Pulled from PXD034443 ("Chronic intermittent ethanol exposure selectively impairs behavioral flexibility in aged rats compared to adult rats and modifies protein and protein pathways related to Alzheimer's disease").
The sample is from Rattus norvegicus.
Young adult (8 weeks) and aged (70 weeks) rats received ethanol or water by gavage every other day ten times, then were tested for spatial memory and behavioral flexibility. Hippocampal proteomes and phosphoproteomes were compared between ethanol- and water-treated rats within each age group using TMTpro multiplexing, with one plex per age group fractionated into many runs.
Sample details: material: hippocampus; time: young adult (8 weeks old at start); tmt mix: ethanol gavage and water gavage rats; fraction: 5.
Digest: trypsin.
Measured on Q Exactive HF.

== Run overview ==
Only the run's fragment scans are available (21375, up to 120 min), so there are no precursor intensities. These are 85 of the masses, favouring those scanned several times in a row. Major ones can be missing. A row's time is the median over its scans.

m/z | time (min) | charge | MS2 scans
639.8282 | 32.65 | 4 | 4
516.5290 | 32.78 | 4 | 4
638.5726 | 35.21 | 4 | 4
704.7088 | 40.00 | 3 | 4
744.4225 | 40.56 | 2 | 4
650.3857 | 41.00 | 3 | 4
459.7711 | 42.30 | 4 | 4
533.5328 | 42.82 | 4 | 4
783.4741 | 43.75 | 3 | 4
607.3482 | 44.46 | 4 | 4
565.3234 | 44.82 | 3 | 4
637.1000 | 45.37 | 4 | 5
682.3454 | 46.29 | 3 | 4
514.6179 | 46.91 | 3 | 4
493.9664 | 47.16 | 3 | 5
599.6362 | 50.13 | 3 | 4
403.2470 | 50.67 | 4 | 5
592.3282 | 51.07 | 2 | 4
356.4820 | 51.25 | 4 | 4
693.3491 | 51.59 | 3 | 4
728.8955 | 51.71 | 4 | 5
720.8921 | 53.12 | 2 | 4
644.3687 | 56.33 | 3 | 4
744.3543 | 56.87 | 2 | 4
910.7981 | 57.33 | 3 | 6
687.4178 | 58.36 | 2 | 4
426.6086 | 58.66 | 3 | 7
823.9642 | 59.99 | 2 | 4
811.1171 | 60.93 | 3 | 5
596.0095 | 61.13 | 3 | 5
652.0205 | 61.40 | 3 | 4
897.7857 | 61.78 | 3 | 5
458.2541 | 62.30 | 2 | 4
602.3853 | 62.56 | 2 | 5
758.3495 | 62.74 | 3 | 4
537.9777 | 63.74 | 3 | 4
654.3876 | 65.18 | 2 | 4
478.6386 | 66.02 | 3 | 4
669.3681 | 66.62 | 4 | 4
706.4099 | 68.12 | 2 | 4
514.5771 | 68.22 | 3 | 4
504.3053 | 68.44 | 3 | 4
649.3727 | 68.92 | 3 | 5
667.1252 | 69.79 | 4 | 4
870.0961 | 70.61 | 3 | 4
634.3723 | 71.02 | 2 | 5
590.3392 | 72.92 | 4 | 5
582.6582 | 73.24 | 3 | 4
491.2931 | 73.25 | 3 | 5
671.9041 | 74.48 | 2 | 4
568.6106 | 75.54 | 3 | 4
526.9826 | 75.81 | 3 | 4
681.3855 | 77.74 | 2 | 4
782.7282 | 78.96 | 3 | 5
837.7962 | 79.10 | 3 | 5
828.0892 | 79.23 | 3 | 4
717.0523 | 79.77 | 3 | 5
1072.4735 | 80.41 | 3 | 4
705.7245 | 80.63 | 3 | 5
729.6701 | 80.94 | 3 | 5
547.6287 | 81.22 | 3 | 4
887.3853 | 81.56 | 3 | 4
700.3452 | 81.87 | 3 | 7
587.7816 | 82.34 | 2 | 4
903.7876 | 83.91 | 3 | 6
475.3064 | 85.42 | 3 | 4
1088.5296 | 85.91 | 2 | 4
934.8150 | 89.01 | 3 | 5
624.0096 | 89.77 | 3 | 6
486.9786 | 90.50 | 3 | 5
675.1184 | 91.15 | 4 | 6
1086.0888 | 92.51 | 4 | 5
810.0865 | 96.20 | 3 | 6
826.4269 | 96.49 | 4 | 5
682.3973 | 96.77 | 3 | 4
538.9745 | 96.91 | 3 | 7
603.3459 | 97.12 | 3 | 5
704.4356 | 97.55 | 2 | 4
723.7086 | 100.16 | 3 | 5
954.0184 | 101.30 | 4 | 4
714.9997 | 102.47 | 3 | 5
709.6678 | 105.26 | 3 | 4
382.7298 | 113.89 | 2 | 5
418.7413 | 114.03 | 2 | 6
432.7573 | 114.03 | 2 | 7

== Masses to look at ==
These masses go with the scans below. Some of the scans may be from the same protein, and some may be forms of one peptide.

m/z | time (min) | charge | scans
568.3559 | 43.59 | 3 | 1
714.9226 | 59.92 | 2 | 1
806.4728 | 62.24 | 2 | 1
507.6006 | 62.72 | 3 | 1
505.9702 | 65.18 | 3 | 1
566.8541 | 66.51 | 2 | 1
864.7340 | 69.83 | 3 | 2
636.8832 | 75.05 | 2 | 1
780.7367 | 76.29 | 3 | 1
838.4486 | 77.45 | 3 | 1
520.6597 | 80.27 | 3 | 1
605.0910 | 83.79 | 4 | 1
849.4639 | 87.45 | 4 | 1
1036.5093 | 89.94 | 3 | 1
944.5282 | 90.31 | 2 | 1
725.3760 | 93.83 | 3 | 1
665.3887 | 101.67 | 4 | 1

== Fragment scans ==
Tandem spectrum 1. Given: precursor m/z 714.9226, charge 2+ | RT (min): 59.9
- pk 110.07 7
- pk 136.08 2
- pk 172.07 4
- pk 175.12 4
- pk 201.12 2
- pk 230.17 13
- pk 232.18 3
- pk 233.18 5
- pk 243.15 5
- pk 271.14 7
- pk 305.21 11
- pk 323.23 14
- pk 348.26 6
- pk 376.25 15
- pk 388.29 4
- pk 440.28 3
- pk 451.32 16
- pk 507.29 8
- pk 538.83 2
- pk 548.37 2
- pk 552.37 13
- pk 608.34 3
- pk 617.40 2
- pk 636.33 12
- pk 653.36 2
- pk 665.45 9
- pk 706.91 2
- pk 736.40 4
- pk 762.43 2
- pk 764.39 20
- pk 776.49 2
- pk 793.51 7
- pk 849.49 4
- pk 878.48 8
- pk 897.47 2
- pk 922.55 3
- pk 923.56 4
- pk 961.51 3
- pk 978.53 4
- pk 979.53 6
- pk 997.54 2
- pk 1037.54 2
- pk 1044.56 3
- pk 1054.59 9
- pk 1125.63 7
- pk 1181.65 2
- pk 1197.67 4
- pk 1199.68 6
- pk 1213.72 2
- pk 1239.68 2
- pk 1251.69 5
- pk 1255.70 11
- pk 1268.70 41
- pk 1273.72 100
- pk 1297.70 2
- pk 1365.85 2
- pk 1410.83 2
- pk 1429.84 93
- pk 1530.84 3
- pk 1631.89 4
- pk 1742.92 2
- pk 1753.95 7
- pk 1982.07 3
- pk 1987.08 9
Potential peptides:
1. (tmtpro)-AMEQLTK(tmtpro)	near certain, 99%
From: 1-phosphatidylinositol 4,5-bisphosphate phosphodiesterase beta-3 (Plcb3, Q99JE6)
Fragment annotation:
451.32  y1
552.37  y2
665.45  y3
793.51  y4
922.55  y5
376.25  b1
507.29  b2
636.33  b3
764.39  b4
978.53  b6
776.49  y4-NH3
348.26  a1
608.34  a3
736.40  a4
305.21  intact tag

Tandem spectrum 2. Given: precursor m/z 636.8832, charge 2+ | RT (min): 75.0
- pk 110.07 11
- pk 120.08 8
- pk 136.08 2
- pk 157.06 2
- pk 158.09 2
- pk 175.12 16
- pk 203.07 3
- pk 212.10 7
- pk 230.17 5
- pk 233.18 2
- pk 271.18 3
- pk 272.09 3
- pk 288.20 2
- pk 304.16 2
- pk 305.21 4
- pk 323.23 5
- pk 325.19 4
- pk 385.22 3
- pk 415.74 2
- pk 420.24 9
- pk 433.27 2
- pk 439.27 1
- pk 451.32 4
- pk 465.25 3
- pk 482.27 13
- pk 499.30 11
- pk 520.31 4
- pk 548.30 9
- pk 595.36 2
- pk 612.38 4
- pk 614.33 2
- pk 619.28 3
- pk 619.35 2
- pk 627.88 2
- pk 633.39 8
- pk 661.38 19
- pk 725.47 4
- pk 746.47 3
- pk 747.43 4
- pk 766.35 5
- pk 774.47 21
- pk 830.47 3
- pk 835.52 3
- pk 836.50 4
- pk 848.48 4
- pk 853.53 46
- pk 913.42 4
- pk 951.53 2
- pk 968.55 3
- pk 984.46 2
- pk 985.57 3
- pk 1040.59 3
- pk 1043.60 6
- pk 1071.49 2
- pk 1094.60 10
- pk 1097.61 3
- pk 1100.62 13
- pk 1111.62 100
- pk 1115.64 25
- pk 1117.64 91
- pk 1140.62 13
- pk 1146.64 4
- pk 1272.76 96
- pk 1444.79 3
Potential peptides:
1. (tmtpro)-DQLLPNLR	near certain, 99%
From: Pterin-4-alpha-carbinolamine dehydratase (Pcbd1, P61459)
Fragment annotation:
175.12  y1
288.20  y2
499.30  y4
612.38  y5
725.47  y6
853.53  y7
420.24  b1
548.30  b2
661.38  b3
774.47  b4
985.57  b6
158.09  y1-NH3
271.18  y2-NH3
385.22  y3-NH3
482.27  y4-NH3
595.36  y5-NH3
836.50  y7-NH3
520.31  a2
633.39  a3
746.47  a4
627.88  precursor-H2O 2+
1272.76  precursor
325.19  internal-LPN
305.21  intact tag

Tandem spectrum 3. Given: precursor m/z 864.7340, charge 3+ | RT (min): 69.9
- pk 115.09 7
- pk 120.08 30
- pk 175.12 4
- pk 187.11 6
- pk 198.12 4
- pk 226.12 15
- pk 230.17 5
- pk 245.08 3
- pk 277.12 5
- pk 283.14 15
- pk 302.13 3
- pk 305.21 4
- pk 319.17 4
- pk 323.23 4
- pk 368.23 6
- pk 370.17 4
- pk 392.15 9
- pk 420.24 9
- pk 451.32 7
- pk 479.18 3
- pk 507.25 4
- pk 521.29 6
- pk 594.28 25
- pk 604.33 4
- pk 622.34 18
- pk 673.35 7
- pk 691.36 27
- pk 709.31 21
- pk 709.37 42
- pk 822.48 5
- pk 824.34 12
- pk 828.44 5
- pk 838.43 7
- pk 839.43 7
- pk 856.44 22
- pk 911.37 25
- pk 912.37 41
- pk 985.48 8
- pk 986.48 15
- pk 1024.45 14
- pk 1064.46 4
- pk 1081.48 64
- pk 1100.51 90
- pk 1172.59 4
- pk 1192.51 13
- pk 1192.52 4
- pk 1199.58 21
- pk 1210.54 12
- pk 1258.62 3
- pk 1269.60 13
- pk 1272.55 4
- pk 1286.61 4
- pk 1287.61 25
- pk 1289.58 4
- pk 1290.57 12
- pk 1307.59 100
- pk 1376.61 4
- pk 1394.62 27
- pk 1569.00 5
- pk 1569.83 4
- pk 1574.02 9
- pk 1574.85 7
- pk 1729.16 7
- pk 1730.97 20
Potential peptides:
1. (tmtpro)-DTTSFEDVSPQGISDDSSTGSR	near certain, 99%
From: Coiled coil domain containing 88A (Ccdc88a, A0ABK0LW68)
Fragment annotation:
175.12  y1
319.17  y3
507.25  y5
594.28  y6
709.31  y7
824.34  y8
911.37  y9
1024.45  y10
1081.48  y11
420.24  b1
521.29  b2
622.34  b3
709.37  b4
856.44  b5
985.48  b6
1100.51  b7
1199.58  b8
1286.61  b9
1192.51  y12-NH3
604.33  b3-H2O
691.36  b4-H2O
838.43  b5-H2O
828.44  a5
1258.62  a9
187.11  internal-VS
198.12  internal-PQ-CO
226.12  internal-PQ
245.08  internal-ED
277.12  internal-FE
283.14  internal-PQG
302.13  internal-DVS
370.17  internal-SPQG
392.15  internal-FED
479.18  internal-SFED
120.08  immonium F
305.21  intact tag
839.43  b5-H2O 13C

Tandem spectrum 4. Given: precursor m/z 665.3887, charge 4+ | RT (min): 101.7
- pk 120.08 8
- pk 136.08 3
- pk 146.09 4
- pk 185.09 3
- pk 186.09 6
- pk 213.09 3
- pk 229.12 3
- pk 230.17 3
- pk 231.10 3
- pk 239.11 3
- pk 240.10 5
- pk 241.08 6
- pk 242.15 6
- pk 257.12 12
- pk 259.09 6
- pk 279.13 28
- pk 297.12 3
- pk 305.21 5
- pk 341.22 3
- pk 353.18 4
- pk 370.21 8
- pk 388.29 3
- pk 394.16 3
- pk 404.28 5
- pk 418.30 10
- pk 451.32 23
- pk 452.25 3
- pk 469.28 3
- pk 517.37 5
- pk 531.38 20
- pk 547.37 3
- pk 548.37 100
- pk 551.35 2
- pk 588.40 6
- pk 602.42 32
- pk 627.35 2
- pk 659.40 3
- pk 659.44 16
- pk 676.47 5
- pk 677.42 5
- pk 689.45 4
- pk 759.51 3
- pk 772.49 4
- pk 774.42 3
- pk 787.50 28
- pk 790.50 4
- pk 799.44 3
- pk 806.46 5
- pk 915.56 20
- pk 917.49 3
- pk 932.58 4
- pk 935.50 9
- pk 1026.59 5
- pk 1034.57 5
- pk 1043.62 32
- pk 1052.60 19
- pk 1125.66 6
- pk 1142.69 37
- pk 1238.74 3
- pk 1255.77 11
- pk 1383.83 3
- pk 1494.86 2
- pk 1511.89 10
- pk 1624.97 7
Potential peptides:
1. (tmtpro)-LLAGQQQVLQQLVEEEPK(tmtpro)	near certain, 99%
From: 1-phosphatidylinositol 4,5-bisphosphate phosphodiesterase beta-3 (Plcb3, Q99JE6)
Fragment annotation:
451.32  y1
548.37  y2
677.42  y3
806.46  y4
935.50  y5
1034.57  y6
418.30  b1
531.38  b2
602.42  b3
659.44  b4
787.50  b5
915.56  b6
1043.62  b7
1142.69  b8
1255.77  b9
1383.83  b10
1511.89  b11
1624.97  b12
659.40  y3-H2O
917.49  y5-H2O
1026.59  b7-NH3
1125.66  b8-NH3
1238.74  b9-NH3
1494.86  b11-NH3
759.51  a5
186.09  internal-GQ
229.12  internal-VE
231.10  internal-EE-CO
241.08  internal-EE-H2O
242.15  internal-LQ
257.12  internal-QQ
259.09  internal-EE
341.22  internal-QVL
370.21  internal-LQQ
469.28  internal-QQVL
305.21  intact tag

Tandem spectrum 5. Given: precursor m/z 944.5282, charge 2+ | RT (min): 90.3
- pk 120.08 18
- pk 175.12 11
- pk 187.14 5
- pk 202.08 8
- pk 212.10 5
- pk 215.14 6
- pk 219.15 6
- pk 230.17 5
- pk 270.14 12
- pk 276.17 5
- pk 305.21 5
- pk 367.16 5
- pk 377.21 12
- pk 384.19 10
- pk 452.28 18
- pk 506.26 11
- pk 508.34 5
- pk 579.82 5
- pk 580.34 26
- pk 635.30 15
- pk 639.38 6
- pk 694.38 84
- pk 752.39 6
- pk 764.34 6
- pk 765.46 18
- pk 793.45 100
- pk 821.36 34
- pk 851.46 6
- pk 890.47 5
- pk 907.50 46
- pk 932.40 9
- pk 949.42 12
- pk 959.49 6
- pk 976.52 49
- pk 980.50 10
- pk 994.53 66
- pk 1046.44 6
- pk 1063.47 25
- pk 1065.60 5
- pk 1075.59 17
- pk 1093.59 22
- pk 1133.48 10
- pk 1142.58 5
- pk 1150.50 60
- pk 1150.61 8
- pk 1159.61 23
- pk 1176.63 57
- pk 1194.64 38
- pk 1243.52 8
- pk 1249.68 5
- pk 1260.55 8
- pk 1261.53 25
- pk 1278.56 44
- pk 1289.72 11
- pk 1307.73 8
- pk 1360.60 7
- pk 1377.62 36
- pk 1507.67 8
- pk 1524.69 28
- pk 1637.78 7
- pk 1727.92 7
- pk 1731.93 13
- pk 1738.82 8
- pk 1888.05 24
Potential peptides:
1. (tmtpro)-GFENVELGVMGK(tmtpro)	likely, 80%
2. (tmtpro)-FGENVELGVMGK(tmtpro)	long shot, 10%
The order of two neighbouring residues is in doubt.
From: Family with sequence similarity 177, member A1 (Fam177a1, A0ABK0LN17), if the peptide is right
Fragment annotation (first sequence):
508.34  y2
639.38  y3
752.39  b4
851.46  b5
980.50  b6
1093.59  b7
1150.61  b8
1249.68  b9
1075.59  b7-H2O
1888.05  precursor
120.08  immonium F
305.21  intact tag
Probable co-eluting peptide: (tmtpro)-FQNVNSVTLFVQSNQGEEETTR (3+, m/z 944.48): y1 175.12, y2 276.17, y3 377.21, y4 506.26, b2 580.34, y5 635.30, b3 694.38, y6 764.34, b4 793.45, y7 821.36, b5 907.50, y8 949.42, b6 994.53, y9 1063.47, y10 1150.50, b8 1194.64, y11 1278.56, b9 1307.73, y12 1377.62, y13 1524.69, y14 1637.78, y15 1738.82

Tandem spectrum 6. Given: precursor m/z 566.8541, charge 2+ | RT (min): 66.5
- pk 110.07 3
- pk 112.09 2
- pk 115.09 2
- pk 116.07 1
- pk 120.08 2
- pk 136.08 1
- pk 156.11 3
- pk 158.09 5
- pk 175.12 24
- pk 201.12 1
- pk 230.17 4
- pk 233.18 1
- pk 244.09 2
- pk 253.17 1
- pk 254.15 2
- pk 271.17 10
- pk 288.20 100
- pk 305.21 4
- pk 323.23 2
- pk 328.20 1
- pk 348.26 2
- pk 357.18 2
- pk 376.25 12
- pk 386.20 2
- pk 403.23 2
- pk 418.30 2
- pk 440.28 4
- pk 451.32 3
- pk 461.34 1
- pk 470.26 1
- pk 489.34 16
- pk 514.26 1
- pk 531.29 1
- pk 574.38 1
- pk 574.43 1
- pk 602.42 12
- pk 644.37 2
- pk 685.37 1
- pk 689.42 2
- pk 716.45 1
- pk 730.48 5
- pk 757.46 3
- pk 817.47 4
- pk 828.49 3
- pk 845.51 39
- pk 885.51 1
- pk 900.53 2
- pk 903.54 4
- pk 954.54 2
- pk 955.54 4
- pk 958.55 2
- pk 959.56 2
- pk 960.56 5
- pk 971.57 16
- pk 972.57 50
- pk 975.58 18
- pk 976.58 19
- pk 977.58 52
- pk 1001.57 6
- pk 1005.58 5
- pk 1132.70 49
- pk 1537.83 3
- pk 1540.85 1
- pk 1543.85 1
Potential peptides:
1. (tmtpro)-ALIQDIR	very likely, 90%
2. (tmtpro)-ALLQDLR	long shot, 10%
Leucine and isoleucine cannot be told apart here.
From: Vesicle transport protein SEC20 (Bnip1, Q8VHI8)
Fragment annotation (first sequence):
175.12  y1
288.20  y2
403.23  y3
531.29  y4
644.37  y5
757.46  y6
376.25  b1
489.34  b2
602.42  b3
730.48  b4
845.51  b5
158.09  y1-NH3
271.17  y2-NH3
386.20  y3-NH3
514.26  y4-NH3
348.26  a1
461.34  a2
574.43  a3
1132.70  precursor
244.09  internal-QD
357.18  internal-IQD
470.26  internal-LIQD
112.09  immonium R-NH3
305.21  intact tag

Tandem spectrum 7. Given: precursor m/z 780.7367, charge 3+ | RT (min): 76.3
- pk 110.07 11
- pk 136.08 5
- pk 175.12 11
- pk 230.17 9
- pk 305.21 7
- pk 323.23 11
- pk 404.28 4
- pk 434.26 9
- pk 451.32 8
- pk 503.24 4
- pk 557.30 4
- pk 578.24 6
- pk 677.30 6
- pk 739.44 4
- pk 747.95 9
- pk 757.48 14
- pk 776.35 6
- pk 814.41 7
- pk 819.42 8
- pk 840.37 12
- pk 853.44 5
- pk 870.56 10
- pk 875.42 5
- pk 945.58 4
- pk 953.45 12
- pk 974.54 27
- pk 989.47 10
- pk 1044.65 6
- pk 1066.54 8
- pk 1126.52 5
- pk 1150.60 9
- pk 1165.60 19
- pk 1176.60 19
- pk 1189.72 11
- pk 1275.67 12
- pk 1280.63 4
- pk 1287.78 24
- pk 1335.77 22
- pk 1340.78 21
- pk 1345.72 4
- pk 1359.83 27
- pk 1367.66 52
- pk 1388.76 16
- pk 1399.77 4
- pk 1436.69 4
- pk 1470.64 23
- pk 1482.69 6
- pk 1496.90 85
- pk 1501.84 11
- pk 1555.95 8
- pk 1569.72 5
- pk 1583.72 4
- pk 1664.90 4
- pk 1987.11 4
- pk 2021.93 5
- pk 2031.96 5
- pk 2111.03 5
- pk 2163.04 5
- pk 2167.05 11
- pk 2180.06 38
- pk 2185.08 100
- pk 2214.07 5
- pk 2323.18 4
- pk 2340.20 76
Potential peptides:
1. (tmtpro)-EPIILPC(cam)SHNVC(cam)LPC(cam)AR	very likely, 90%
From: Tripartite motif-containing 67 (Trim67, D3ZTX1)
Fragment annotation:
175.12  y1
503.24  y4
776.35  y6
875.42  y7
989.47  y8
1126.52  y9
1470.64  y12
1583.72  y13
434.26  b1
757.48  b4
870.56  b5
2340.20  precursor
110.07  immonium H
305.21  intact tag

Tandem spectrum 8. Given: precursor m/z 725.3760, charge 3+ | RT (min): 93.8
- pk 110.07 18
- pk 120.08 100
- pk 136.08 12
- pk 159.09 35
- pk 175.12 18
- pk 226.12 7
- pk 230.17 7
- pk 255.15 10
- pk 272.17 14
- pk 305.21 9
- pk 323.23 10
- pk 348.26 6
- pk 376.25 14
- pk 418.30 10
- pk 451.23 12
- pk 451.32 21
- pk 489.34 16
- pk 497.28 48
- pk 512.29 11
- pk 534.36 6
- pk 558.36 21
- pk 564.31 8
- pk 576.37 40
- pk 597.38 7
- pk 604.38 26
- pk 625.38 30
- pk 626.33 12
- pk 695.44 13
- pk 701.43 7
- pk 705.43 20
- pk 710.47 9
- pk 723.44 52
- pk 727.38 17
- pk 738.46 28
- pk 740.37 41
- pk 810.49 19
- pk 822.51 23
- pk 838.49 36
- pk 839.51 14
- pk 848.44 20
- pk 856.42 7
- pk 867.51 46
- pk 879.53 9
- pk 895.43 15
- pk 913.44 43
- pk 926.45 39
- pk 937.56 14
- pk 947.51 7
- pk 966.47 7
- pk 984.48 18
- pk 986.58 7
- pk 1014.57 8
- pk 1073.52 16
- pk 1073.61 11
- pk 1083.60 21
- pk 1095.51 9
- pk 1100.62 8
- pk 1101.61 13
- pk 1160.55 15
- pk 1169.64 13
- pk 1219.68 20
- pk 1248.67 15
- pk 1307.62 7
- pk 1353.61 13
Potential peptides:
1. RNQLLLEFSFWNEPQPR	near certain, 99%
From: Nipsnap homolog 1 (Nipsnap1, A0A8I6ALY8)
Fragment annotation:
175.12  y1
272.17  y2
497.28  y4
626.33  y5
740.37  y6
926.45  y7
1073.52  y8
1160.55  y9
1307.62  y10
512.29  b4
625.38  b5
738.46  b6
867.51  b7
1014.57  b8
1101.61  b9
1248.67  b10
255.15  y2-NH3
1083.60  b9-H2O
597.38  a5
710.47  a6
839.51  a7
986.58  a8
1073.61  a9
226.12  internal-PQ
120.08  immonium F
159.09  immonium W

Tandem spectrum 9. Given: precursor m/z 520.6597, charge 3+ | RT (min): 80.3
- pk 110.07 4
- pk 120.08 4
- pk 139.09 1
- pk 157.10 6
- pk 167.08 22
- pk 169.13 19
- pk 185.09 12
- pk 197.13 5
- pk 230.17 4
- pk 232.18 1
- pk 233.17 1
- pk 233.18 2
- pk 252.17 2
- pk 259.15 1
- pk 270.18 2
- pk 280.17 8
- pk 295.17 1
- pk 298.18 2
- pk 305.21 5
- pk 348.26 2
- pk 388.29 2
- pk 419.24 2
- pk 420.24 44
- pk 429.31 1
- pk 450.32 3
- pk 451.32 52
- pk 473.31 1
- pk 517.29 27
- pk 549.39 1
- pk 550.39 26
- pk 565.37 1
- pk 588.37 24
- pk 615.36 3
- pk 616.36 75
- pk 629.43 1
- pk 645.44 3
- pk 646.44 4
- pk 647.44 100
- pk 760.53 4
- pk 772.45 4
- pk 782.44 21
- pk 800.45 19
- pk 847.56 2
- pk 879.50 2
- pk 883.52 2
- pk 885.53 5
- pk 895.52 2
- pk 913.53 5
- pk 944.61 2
Potential peptides:
1. (tmtpro)-DPVPSLPVK(tmtpro)	near certain, 99%
From: NADH dehydrogenase [ubiquinone] 1 alpha subcomplex assembly factor 4 (Ndufaf4, Q9NQR8)
Fragment annotation:
451.32  y1
550.39  y2
647.44  y3
760.53  y4
847.56  y5
944.61  y6
420.24  b1
517.29  b2
616.36  b3
800.45  b5
913.53  b6
629.43  y3-H2O
782.44  b5-H2O
895.52  b6-H2O
588.37  a3
772.45  a5
885.53  a6
157.10  internal-PS-CO
167.08  internal-PS-H2O
169.13  internal-PV-CO
185.09  internal-PS
197.13  internal-PV
280.17  internal-PSL-H2O
298.18  internal-PSL
305.21  intact tag

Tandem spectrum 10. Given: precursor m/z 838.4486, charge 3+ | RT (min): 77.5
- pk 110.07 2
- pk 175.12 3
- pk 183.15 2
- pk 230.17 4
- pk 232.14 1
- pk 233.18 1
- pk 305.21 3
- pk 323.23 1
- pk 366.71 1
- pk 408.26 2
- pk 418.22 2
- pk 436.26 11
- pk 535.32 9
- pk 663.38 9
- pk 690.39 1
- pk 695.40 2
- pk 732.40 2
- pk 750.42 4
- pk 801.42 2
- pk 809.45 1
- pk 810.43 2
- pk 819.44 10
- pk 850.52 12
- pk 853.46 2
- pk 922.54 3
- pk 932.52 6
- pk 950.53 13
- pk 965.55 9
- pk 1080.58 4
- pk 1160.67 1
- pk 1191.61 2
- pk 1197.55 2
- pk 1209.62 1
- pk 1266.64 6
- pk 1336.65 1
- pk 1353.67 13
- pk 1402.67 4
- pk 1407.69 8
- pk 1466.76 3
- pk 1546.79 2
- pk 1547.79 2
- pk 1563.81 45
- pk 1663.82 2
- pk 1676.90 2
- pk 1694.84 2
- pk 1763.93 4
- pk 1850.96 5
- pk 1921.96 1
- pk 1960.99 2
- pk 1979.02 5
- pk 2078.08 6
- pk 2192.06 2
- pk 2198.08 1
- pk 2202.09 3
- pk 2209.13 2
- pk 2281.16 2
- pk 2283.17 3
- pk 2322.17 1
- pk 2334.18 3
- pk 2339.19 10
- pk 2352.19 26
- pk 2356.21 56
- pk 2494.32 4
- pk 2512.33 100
Potential peptides:
1. (tmtpro)-MVQSSLPISGEDDK(tmtpro)WGR	near certain, 99%
From: Coiled coil domain containing 88A (Ccdc88a, A0ABK0LW68)
Fragment annotation:
175.12  y1
232.14  y2
418.22  y3
850.52  y4
965.55  y5
1080.58  y6
1209.62  y7
1266.64  y8
1353.67  y9
1466.76  y10
1563.81  y11
1676.90  y12
1763.93  y13
1850.96  y14
1979.02  y15
2078.08  y16
436.26  b1
535.32  b2
663.38  b3
750.42  b4
950.53  b6
1160.67  b8
1663.82  b13
1191.61  y7-H2O
1336.65  y9-NH3
1546.79  y11-NH3
1960.99  y15-H2O
732.40  b4-H2O
819.44  b5-H2O
932.52  b6-H2O
408.26  a1
922.54  a6
305.21  intact tag
1547.79  y11-NH3 13C

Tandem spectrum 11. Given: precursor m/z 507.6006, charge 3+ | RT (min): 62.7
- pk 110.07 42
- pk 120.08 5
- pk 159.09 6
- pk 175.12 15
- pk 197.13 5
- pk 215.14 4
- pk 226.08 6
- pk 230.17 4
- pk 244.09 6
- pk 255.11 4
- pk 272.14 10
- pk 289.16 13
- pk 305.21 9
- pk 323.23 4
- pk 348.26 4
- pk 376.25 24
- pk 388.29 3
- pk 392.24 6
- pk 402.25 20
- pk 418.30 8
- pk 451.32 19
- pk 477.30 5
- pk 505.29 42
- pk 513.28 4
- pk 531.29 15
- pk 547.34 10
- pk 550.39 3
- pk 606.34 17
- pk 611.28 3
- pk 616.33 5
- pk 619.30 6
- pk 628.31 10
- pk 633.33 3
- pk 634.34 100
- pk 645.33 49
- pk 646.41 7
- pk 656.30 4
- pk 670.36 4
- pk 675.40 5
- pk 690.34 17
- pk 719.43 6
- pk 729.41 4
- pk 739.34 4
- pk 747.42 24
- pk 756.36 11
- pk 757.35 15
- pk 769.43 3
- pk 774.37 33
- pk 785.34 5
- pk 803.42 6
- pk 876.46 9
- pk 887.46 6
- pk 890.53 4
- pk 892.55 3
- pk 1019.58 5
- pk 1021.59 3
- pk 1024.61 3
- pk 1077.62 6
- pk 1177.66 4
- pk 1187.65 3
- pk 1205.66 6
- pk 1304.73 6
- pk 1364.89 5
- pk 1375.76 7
Potential peptides:
1. (tmtpro)-AEELENELNR	near certain, 99%
From: Coiled coil domain containing 88A (Ccdc88a, A0ABK0LW68)
Fragment annotation:
175.12  y1
289.16  y2
402.25  y3
531.29  y4
645.33  y5
774.37  y6
887.46  y7
376.25  b1
505.29  b2
634.34  b3
747.42  b4
876.46  b5
272.14  y2-NH3
513.28  y4-H2O
628.31  y5-NH3
756.36  y6-H2O
757.35  y6-NH3
616.33  b3-H2O
729.41  b4-H2O
348.26  a1
477.30  a2
606.34  a3
719.43  a4
226.08  internal-EN-H2O
244.09  internal-EN
305.21  intact tag

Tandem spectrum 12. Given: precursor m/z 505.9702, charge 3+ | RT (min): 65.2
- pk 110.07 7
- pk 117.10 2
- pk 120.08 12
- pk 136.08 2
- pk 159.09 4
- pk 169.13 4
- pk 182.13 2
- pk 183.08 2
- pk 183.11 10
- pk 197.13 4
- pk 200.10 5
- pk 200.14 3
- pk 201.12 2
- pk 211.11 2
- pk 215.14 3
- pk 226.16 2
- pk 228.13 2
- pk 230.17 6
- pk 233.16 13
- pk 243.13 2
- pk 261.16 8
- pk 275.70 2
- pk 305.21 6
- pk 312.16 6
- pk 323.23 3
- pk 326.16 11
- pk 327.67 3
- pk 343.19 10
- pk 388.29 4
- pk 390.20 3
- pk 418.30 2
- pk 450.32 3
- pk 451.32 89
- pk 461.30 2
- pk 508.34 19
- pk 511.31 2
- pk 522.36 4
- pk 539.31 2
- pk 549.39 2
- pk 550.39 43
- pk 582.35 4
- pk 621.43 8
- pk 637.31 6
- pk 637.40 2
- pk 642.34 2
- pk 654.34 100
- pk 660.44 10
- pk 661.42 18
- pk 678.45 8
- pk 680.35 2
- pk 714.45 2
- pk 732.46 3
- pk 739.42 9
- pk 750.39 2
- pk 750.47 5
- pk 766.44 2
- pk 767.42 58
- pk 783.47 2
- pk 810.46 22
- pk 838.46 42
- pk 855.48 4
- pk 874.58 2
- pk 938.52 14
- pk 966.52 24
Potential peptides:
1. WRPVDLAQVK(tmtpro)	near certain, 99%
From: Neural cell adhesion molecule L1 (L1cam, Q05695)
Fragment annotation:
451.32  y1
226.16  y1 2+
550.39  y2
275.70  y2 2+
678.45  y3
343.19  b2
539.31  b4
654.34  b5
327.67  b5 2+
767.42  b6
838.46  b7
966.52  b8
660.44  y3-H2O
661.42  y3-NH3
732.46  y4-NH3
326.16  b2-NH3
637.31  b5-NH3
750.39  b6-NH3
511.31  a4
739.42  a6
810.46  a7
938.52  a8
169.13  internal-PV-CO
197.13  internal-PV
200.10  internal-AQ
200.14  internal-QV-CO
228.13  internal-QV
312.16  internal-PVD
159.09  immonium W
305.21  intact tag

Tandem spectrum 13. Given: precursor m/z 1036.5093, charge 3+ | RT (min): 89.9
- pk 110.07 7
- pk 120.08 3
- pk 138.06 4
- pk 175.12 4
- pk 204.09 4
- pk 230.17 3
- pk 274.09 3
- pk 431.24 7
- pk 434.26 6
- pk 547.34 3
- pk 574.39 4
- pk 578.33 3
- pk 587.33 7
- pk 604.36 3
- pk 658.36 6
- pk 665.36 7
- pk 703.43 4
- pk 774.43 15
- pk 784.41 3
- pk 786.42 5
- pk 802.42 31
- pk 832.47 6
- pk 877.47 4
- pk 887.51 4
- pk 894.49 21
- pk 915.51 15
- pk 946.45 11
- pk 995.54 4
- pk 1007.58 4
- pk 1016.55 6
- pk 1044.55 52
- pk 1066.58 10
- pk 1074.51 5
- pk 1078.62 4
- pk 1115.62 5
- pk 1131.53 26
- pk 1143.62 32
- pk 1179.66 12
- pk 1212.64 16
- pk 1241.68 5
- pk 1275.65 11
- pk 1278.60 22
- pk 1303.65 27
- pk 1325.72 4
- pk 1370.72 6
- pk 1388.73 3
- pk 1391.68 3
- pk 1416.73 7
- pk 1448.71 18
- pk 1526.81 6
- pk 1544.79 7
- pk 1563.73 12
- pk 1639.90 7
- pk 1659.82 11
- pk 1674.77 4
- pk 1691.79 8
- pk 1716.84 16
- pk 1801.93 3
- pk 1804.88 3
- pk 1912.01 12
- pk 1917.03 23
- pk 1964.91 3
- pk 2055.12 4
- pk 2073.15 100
Potential peptides:
1. (tmtpro)-LC(cam)SHLEVC(cam)IQDGLFGQC(cam)QAGVGQAR	near certain, 99%
From: Receptor-type tyrosine-protein phosphatase-like N (Ptprn, Q63259)
Fragment annotation:
175.12  y1
431.24  y4
587.33  y6
658.36  y7
786.42  y8
946.45  y9
1074.51  y10
1131.53  y11
1278.60  y12
1391.68  y13
1448.71  y14
1563.73  y15
1691.79  y16
1804.88  y17
1964.91  y18
578.33  b2
665.36  b3
802.42  b4
915.51  b5
1044.55  b6
1143.62  b7
1303.65  b8
1416.73  b9
1544.79  b10
1659.82  b11
1716.84  b12
1674.77  y16-NH3
784.41  b4-H2O
774.43  a4
887.51  a5
1016.55  a6
1115.62  a7
1275.65  a8
1388.73  a9
110.07  immonium H
120.08  immonium F

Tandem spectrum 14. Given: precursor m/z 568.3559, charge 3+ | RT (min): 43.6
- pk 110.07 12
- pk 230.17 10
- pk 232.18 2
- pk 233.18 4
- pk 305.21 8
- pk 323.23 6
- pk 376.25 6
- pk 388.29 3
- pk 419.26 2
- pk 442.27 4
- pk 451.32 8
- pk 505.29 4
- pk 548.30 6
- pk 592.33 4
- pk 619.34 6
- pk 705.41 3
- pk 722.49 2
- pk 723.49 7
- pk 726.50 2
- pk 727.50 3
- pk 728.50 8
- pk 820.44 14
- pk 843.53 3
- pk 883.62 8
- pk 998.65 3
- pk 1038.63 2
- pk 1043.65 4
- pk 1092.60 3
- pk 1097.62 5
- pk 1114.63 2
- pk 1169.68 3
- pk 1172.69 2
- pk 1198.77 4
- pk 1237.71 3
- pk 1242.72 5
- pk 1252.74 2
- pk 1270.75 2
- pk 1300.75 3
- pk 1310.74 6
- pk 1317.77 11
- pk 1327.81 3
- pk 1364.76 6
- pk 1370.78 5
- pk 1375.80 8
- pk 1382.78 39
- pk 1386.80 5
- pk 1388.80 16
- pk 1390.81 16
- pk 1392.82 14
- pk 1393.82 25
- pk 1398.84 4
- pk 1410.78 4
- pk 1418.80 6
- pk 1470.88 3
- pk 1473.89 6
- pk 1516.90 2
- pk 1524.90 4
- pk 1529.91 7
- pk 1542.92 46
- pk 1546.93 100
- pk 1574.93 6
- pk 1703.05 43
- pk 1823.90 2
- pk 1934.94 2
Potential peptides:
1. (tmtpro)-AESIDK(tmtpro)K(tmtpro)	very likely, 90%
From: Charged multivesicular body protein 5 (Chmp5, Q4QQV8)
Fragment annotation:
451.32  y1
883.62  y2
998.65  y3
1198.77  y5
1327.81  y6
376.25  b1
505.29  b2
592.33  b3
705.41  b4
820.44  b5
1252.74  b6
1703.05  precursor
305.21  intact tag

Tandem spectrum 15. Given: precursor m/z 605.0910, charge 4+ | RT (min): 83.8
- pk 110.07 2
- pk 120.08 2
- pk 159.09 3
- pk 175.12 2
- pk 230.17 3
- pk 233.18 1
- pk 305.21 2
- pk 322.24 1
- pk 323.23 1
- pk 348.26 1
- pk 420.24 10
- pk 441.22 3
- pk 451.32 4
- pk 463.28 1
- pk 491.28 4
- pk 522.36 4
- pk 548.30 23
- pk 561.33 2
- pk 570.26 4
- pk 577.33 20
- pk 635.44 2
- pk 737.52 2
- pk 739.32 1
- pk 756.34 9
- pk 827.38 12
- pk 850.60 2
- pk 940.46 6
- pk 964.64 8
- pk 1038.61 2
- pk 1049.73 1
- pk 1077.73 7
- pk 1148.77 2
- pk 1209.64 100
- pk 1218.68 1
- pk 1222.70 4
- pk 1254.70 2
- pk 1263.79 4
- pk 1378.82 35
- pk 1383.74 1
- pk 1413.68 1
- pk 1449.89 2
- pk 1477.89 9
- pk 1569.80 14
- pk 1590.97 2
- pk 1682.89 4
Potential peptides:
1. (tmtpro)-K(tmtpro)INLADDVLAWEHER	near certain, 99%
From: BOS complex subunit NCLN (Ncln, Q5XIA1)
Fragment annotation:
175.12  y1
441.22  y3
570.26  y4
756.34  y5
827.38  y6
940.46  y7
737.52  b1
850.60  b2
964.64  b3
1077.73  b4
1148.77  b5
1263.79  b6
1378.82  b7
1477.89  b8
1590.97  b9
739.32  y5-NH3
1049.73  a4
1449.89  a8
110.07  immonium H
159.09  immonium W
305.21  intact tag
Probable co-eluting peptide: (tmtpro)-WK(tmtpro)DTDEADLVLAK(tmtpro) (4+, m/z 604.85): y1 451.32, y2 522.36, y3 635.44, b5 1254.70, b6 1383.74, b8 1569.80, b9 1682.89

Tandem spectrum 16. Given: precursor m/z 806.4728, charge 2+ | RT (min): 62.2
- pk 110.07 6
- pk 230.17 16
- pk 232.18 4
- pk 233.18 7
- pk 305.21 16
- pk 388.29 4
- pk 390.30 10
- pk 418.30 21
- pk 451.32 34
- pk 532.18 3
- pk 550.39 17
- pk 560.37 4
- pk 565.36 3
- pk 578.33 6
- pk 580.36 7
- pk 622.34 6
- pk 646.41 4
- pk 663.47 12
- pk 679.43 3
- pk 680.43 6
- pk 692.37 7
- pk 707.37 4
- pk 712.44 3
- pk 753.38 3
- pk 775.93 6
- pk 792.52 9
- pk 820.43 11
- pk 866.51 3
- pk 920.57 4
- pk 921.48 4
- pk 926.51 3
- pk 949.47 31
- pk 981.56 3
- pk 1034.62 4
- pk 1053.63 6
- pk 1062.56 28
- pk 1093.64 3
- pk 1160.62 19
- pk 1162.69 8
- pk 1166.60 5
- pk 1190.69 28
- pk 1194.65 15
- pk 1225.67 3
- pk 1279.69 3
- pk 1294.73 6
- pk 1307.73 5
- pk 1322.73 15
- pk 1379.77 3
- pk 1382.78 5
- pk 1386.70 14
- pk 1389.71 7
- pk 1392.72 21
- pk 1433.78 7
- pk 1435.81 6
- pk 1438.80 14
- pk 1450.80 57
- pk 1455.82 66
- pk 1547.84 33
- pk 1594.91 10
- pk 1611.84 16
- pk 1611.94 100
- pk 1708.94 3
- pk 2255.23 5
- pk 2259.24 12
Potential peptides:
1. (tmtpro)-IC(cam)NQEIVK(tmtpro)	near certain, 99%
From: Vesicle transport protein SEC20 (Bnip1, Q8VHI8)
Fragment annotation:
451.32  y1
550.39  y2
663.47  y3
792.52  y4
920.57  y5
1034.62  y6
1194.65  y7
418.30  b1
578.33  b2
692.37  b3
820.43  b4
949.47  b5
1062.56  b6
390.30  a1
921.48  a5
1611.94  precursor
532.18  internal-C(cam)NQE
305.21  intact tag

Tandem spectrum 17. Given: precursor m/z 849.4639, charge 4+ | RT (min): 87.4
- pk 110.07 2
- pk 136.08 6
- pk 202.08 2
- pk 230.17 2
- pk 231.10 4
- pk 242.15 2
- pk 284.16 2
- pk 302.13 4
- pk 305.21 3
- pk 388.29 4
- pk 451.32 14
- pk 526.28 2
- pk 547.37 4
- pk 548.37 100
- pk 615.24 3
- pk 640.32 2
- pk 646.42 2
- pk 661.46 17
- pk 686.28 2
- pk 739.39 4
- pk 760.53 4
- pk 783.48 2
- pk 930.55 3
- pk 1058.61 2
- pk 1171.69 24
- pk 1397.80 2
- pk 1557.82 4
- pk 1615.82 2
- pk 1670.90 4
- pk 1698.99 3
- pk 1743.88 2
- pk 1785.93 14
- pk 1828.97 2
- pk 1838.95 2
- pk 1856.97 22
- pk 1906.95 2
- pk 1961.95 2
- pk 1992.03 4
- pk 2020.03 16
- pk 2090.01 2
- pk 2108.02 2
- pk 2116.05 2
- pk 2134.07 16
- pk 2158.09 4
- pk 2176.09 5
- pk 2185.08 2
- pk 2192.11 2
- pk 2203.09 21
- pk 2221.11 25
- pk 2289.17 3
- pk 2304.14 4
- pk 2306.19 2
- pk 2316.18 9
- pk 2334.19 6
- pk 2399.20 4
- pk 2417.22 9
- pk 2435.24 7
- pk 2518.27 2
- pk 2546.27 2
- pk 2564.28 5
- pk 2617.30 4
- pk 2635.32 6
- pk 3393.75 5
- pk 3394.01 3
Potential peptides:
1. IQFHNVK(tmtpro)PEC(cam)LDAYNSLTEAVLPK(tmtpro)	near certain, 99%
From: Nipsnap homolog 1 (Nipsnap1, A0A8I6ALY8)
Fragment annotation:
451.32  y1
548.37  y2
661.46  y3
760.53  y4
242.15  b2
526.28  b4
640.32  b5
739.39  b6
1171.69  b7
1397.80  b9
1557.82  b10
1670.90  b11
1785.93  b12
1856.97  b13
2020.03  b14
2134.07  b15
2221.11  b16
2334.19  b17
2435.24  b18
2564.28  b19
2635.32  b20
1838.95  b13-H2O
2116.05  b15-H2O
2203.09  b16-H2O
2316.18  b17-H2O
2417.22  b18-H2O
2546.27  b19-H2O
2617.30  b20-H2O
1828.97  a13
1992.03  a14
2306.19  a17
202.08  internal-NS
231.10  internal-TE
302.13  internal-TEA
615.24  internal-PEC(cam)LD
646.42  internal-NVK(tmtpro)
686.28  internal-PEC(cam)LDA
783.48  internal-HNVK(tmtpro)
110.07  immonium H
136.08  immonium Y
305.21  intact tag

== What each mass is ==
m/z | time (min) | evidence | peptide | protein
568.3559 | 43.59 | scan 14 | (tmtpro)-AESIDK(tmtpro)K(tmtpro) | Chmp5
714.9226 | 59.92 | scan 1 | (tmtpro)-AMEQLTK(tmtpro) | Plcb3
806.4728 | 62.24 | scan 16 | (tmtpro)-IC(cam)NQEIVK(tmtpro) | Bnip1
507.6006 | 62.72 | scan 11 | (tmtpro)-AEELENELNR | Ccdc88a
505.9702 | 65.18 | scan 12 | WRPVDLAQVK(tmtpro) | L1cam
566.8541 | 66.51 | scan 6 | (tmtpro)-ALIQDIR | Bnip1
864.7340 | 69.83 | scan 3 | (tmtpro)-DTTSFEDVSPQGISDDSSTGSR | Ccdc88a
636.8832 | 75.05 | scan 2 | (tmtpro)-DQLLPNLR | Pcbd1
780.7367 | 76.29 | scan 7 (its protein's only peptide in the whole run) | (tmtpro)-EPIILPC(cam)SHNVC(cam)LPC(cam)AR | Trim67 (rests on one peptide)
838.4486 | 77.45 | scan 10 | (tmtpro)-MVQSSLPISGEDDK(tmtpro)WGR | Ccdc88a
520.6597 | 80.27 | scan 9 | (tmtpro)-DPVPSLPVK(tmtpro) | Ndufaf4
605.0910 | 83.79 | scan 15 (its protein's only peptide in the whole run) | (tmtpro)-K(tmtpro)INLADDVLAWEHER | Ncln (rests on one peptide)
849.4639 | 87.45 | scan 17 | IQFHNVK(tmtpro)PEC(cam)LDAYNSLTEAVLPK(tmtpro) | Nipsnap1
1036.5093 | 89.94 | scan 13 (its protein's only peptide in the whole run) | (tmtpro)-LC(cam)SHLEVC(cam)IQDGLFGQC(cam)QAGVGQAR | Ptprn (rests on one peptide)
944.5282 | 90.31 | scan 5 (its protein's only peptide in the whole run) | (tmtpro)-GFENVELGVMGK(tmtpro) (uncertain) | Fam177a1, if the peptide is right (rests on one peptide)
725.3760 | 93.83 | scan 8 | RNQLLLEFSFWNEPQPR | Nipsnap1
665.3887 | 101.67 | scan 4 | (tmtpro)-LLAGQQQVLQQLVEEEPK(tmtpro) | Plcb3

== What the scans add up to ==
- Scans 1 and 4: 2 peptides of 1-phosphatidylinositol 4,5-bisphosphate phosphodiesterase beta-3 (Plcb3, Q99JE6). These scans cover residues 624-630 and 1150-1167 of its 1234 residues.
- Scans 3, 10 and 11: 3 peptides of Coiled coil domain containing 88A (Ccdc88a, A0ABK0LW68). These scans cover residues 627-636, 1016-1032 and 1559-1580 of its 2016 residues.
- Scans 6 and 16: 2 peptides of Vesicle transport protein SEC20 (Bnip1, Q8VHI8). These scans cover residues 11-18 and 25-31 of its 228 residues.
- Scans 8 and 17: 2 peptides of Nipsnap homolog 1 (Nipsnap1, A0A8I6ALY8). These scans cover residues 104-127 and 193-209 of its 314 residues.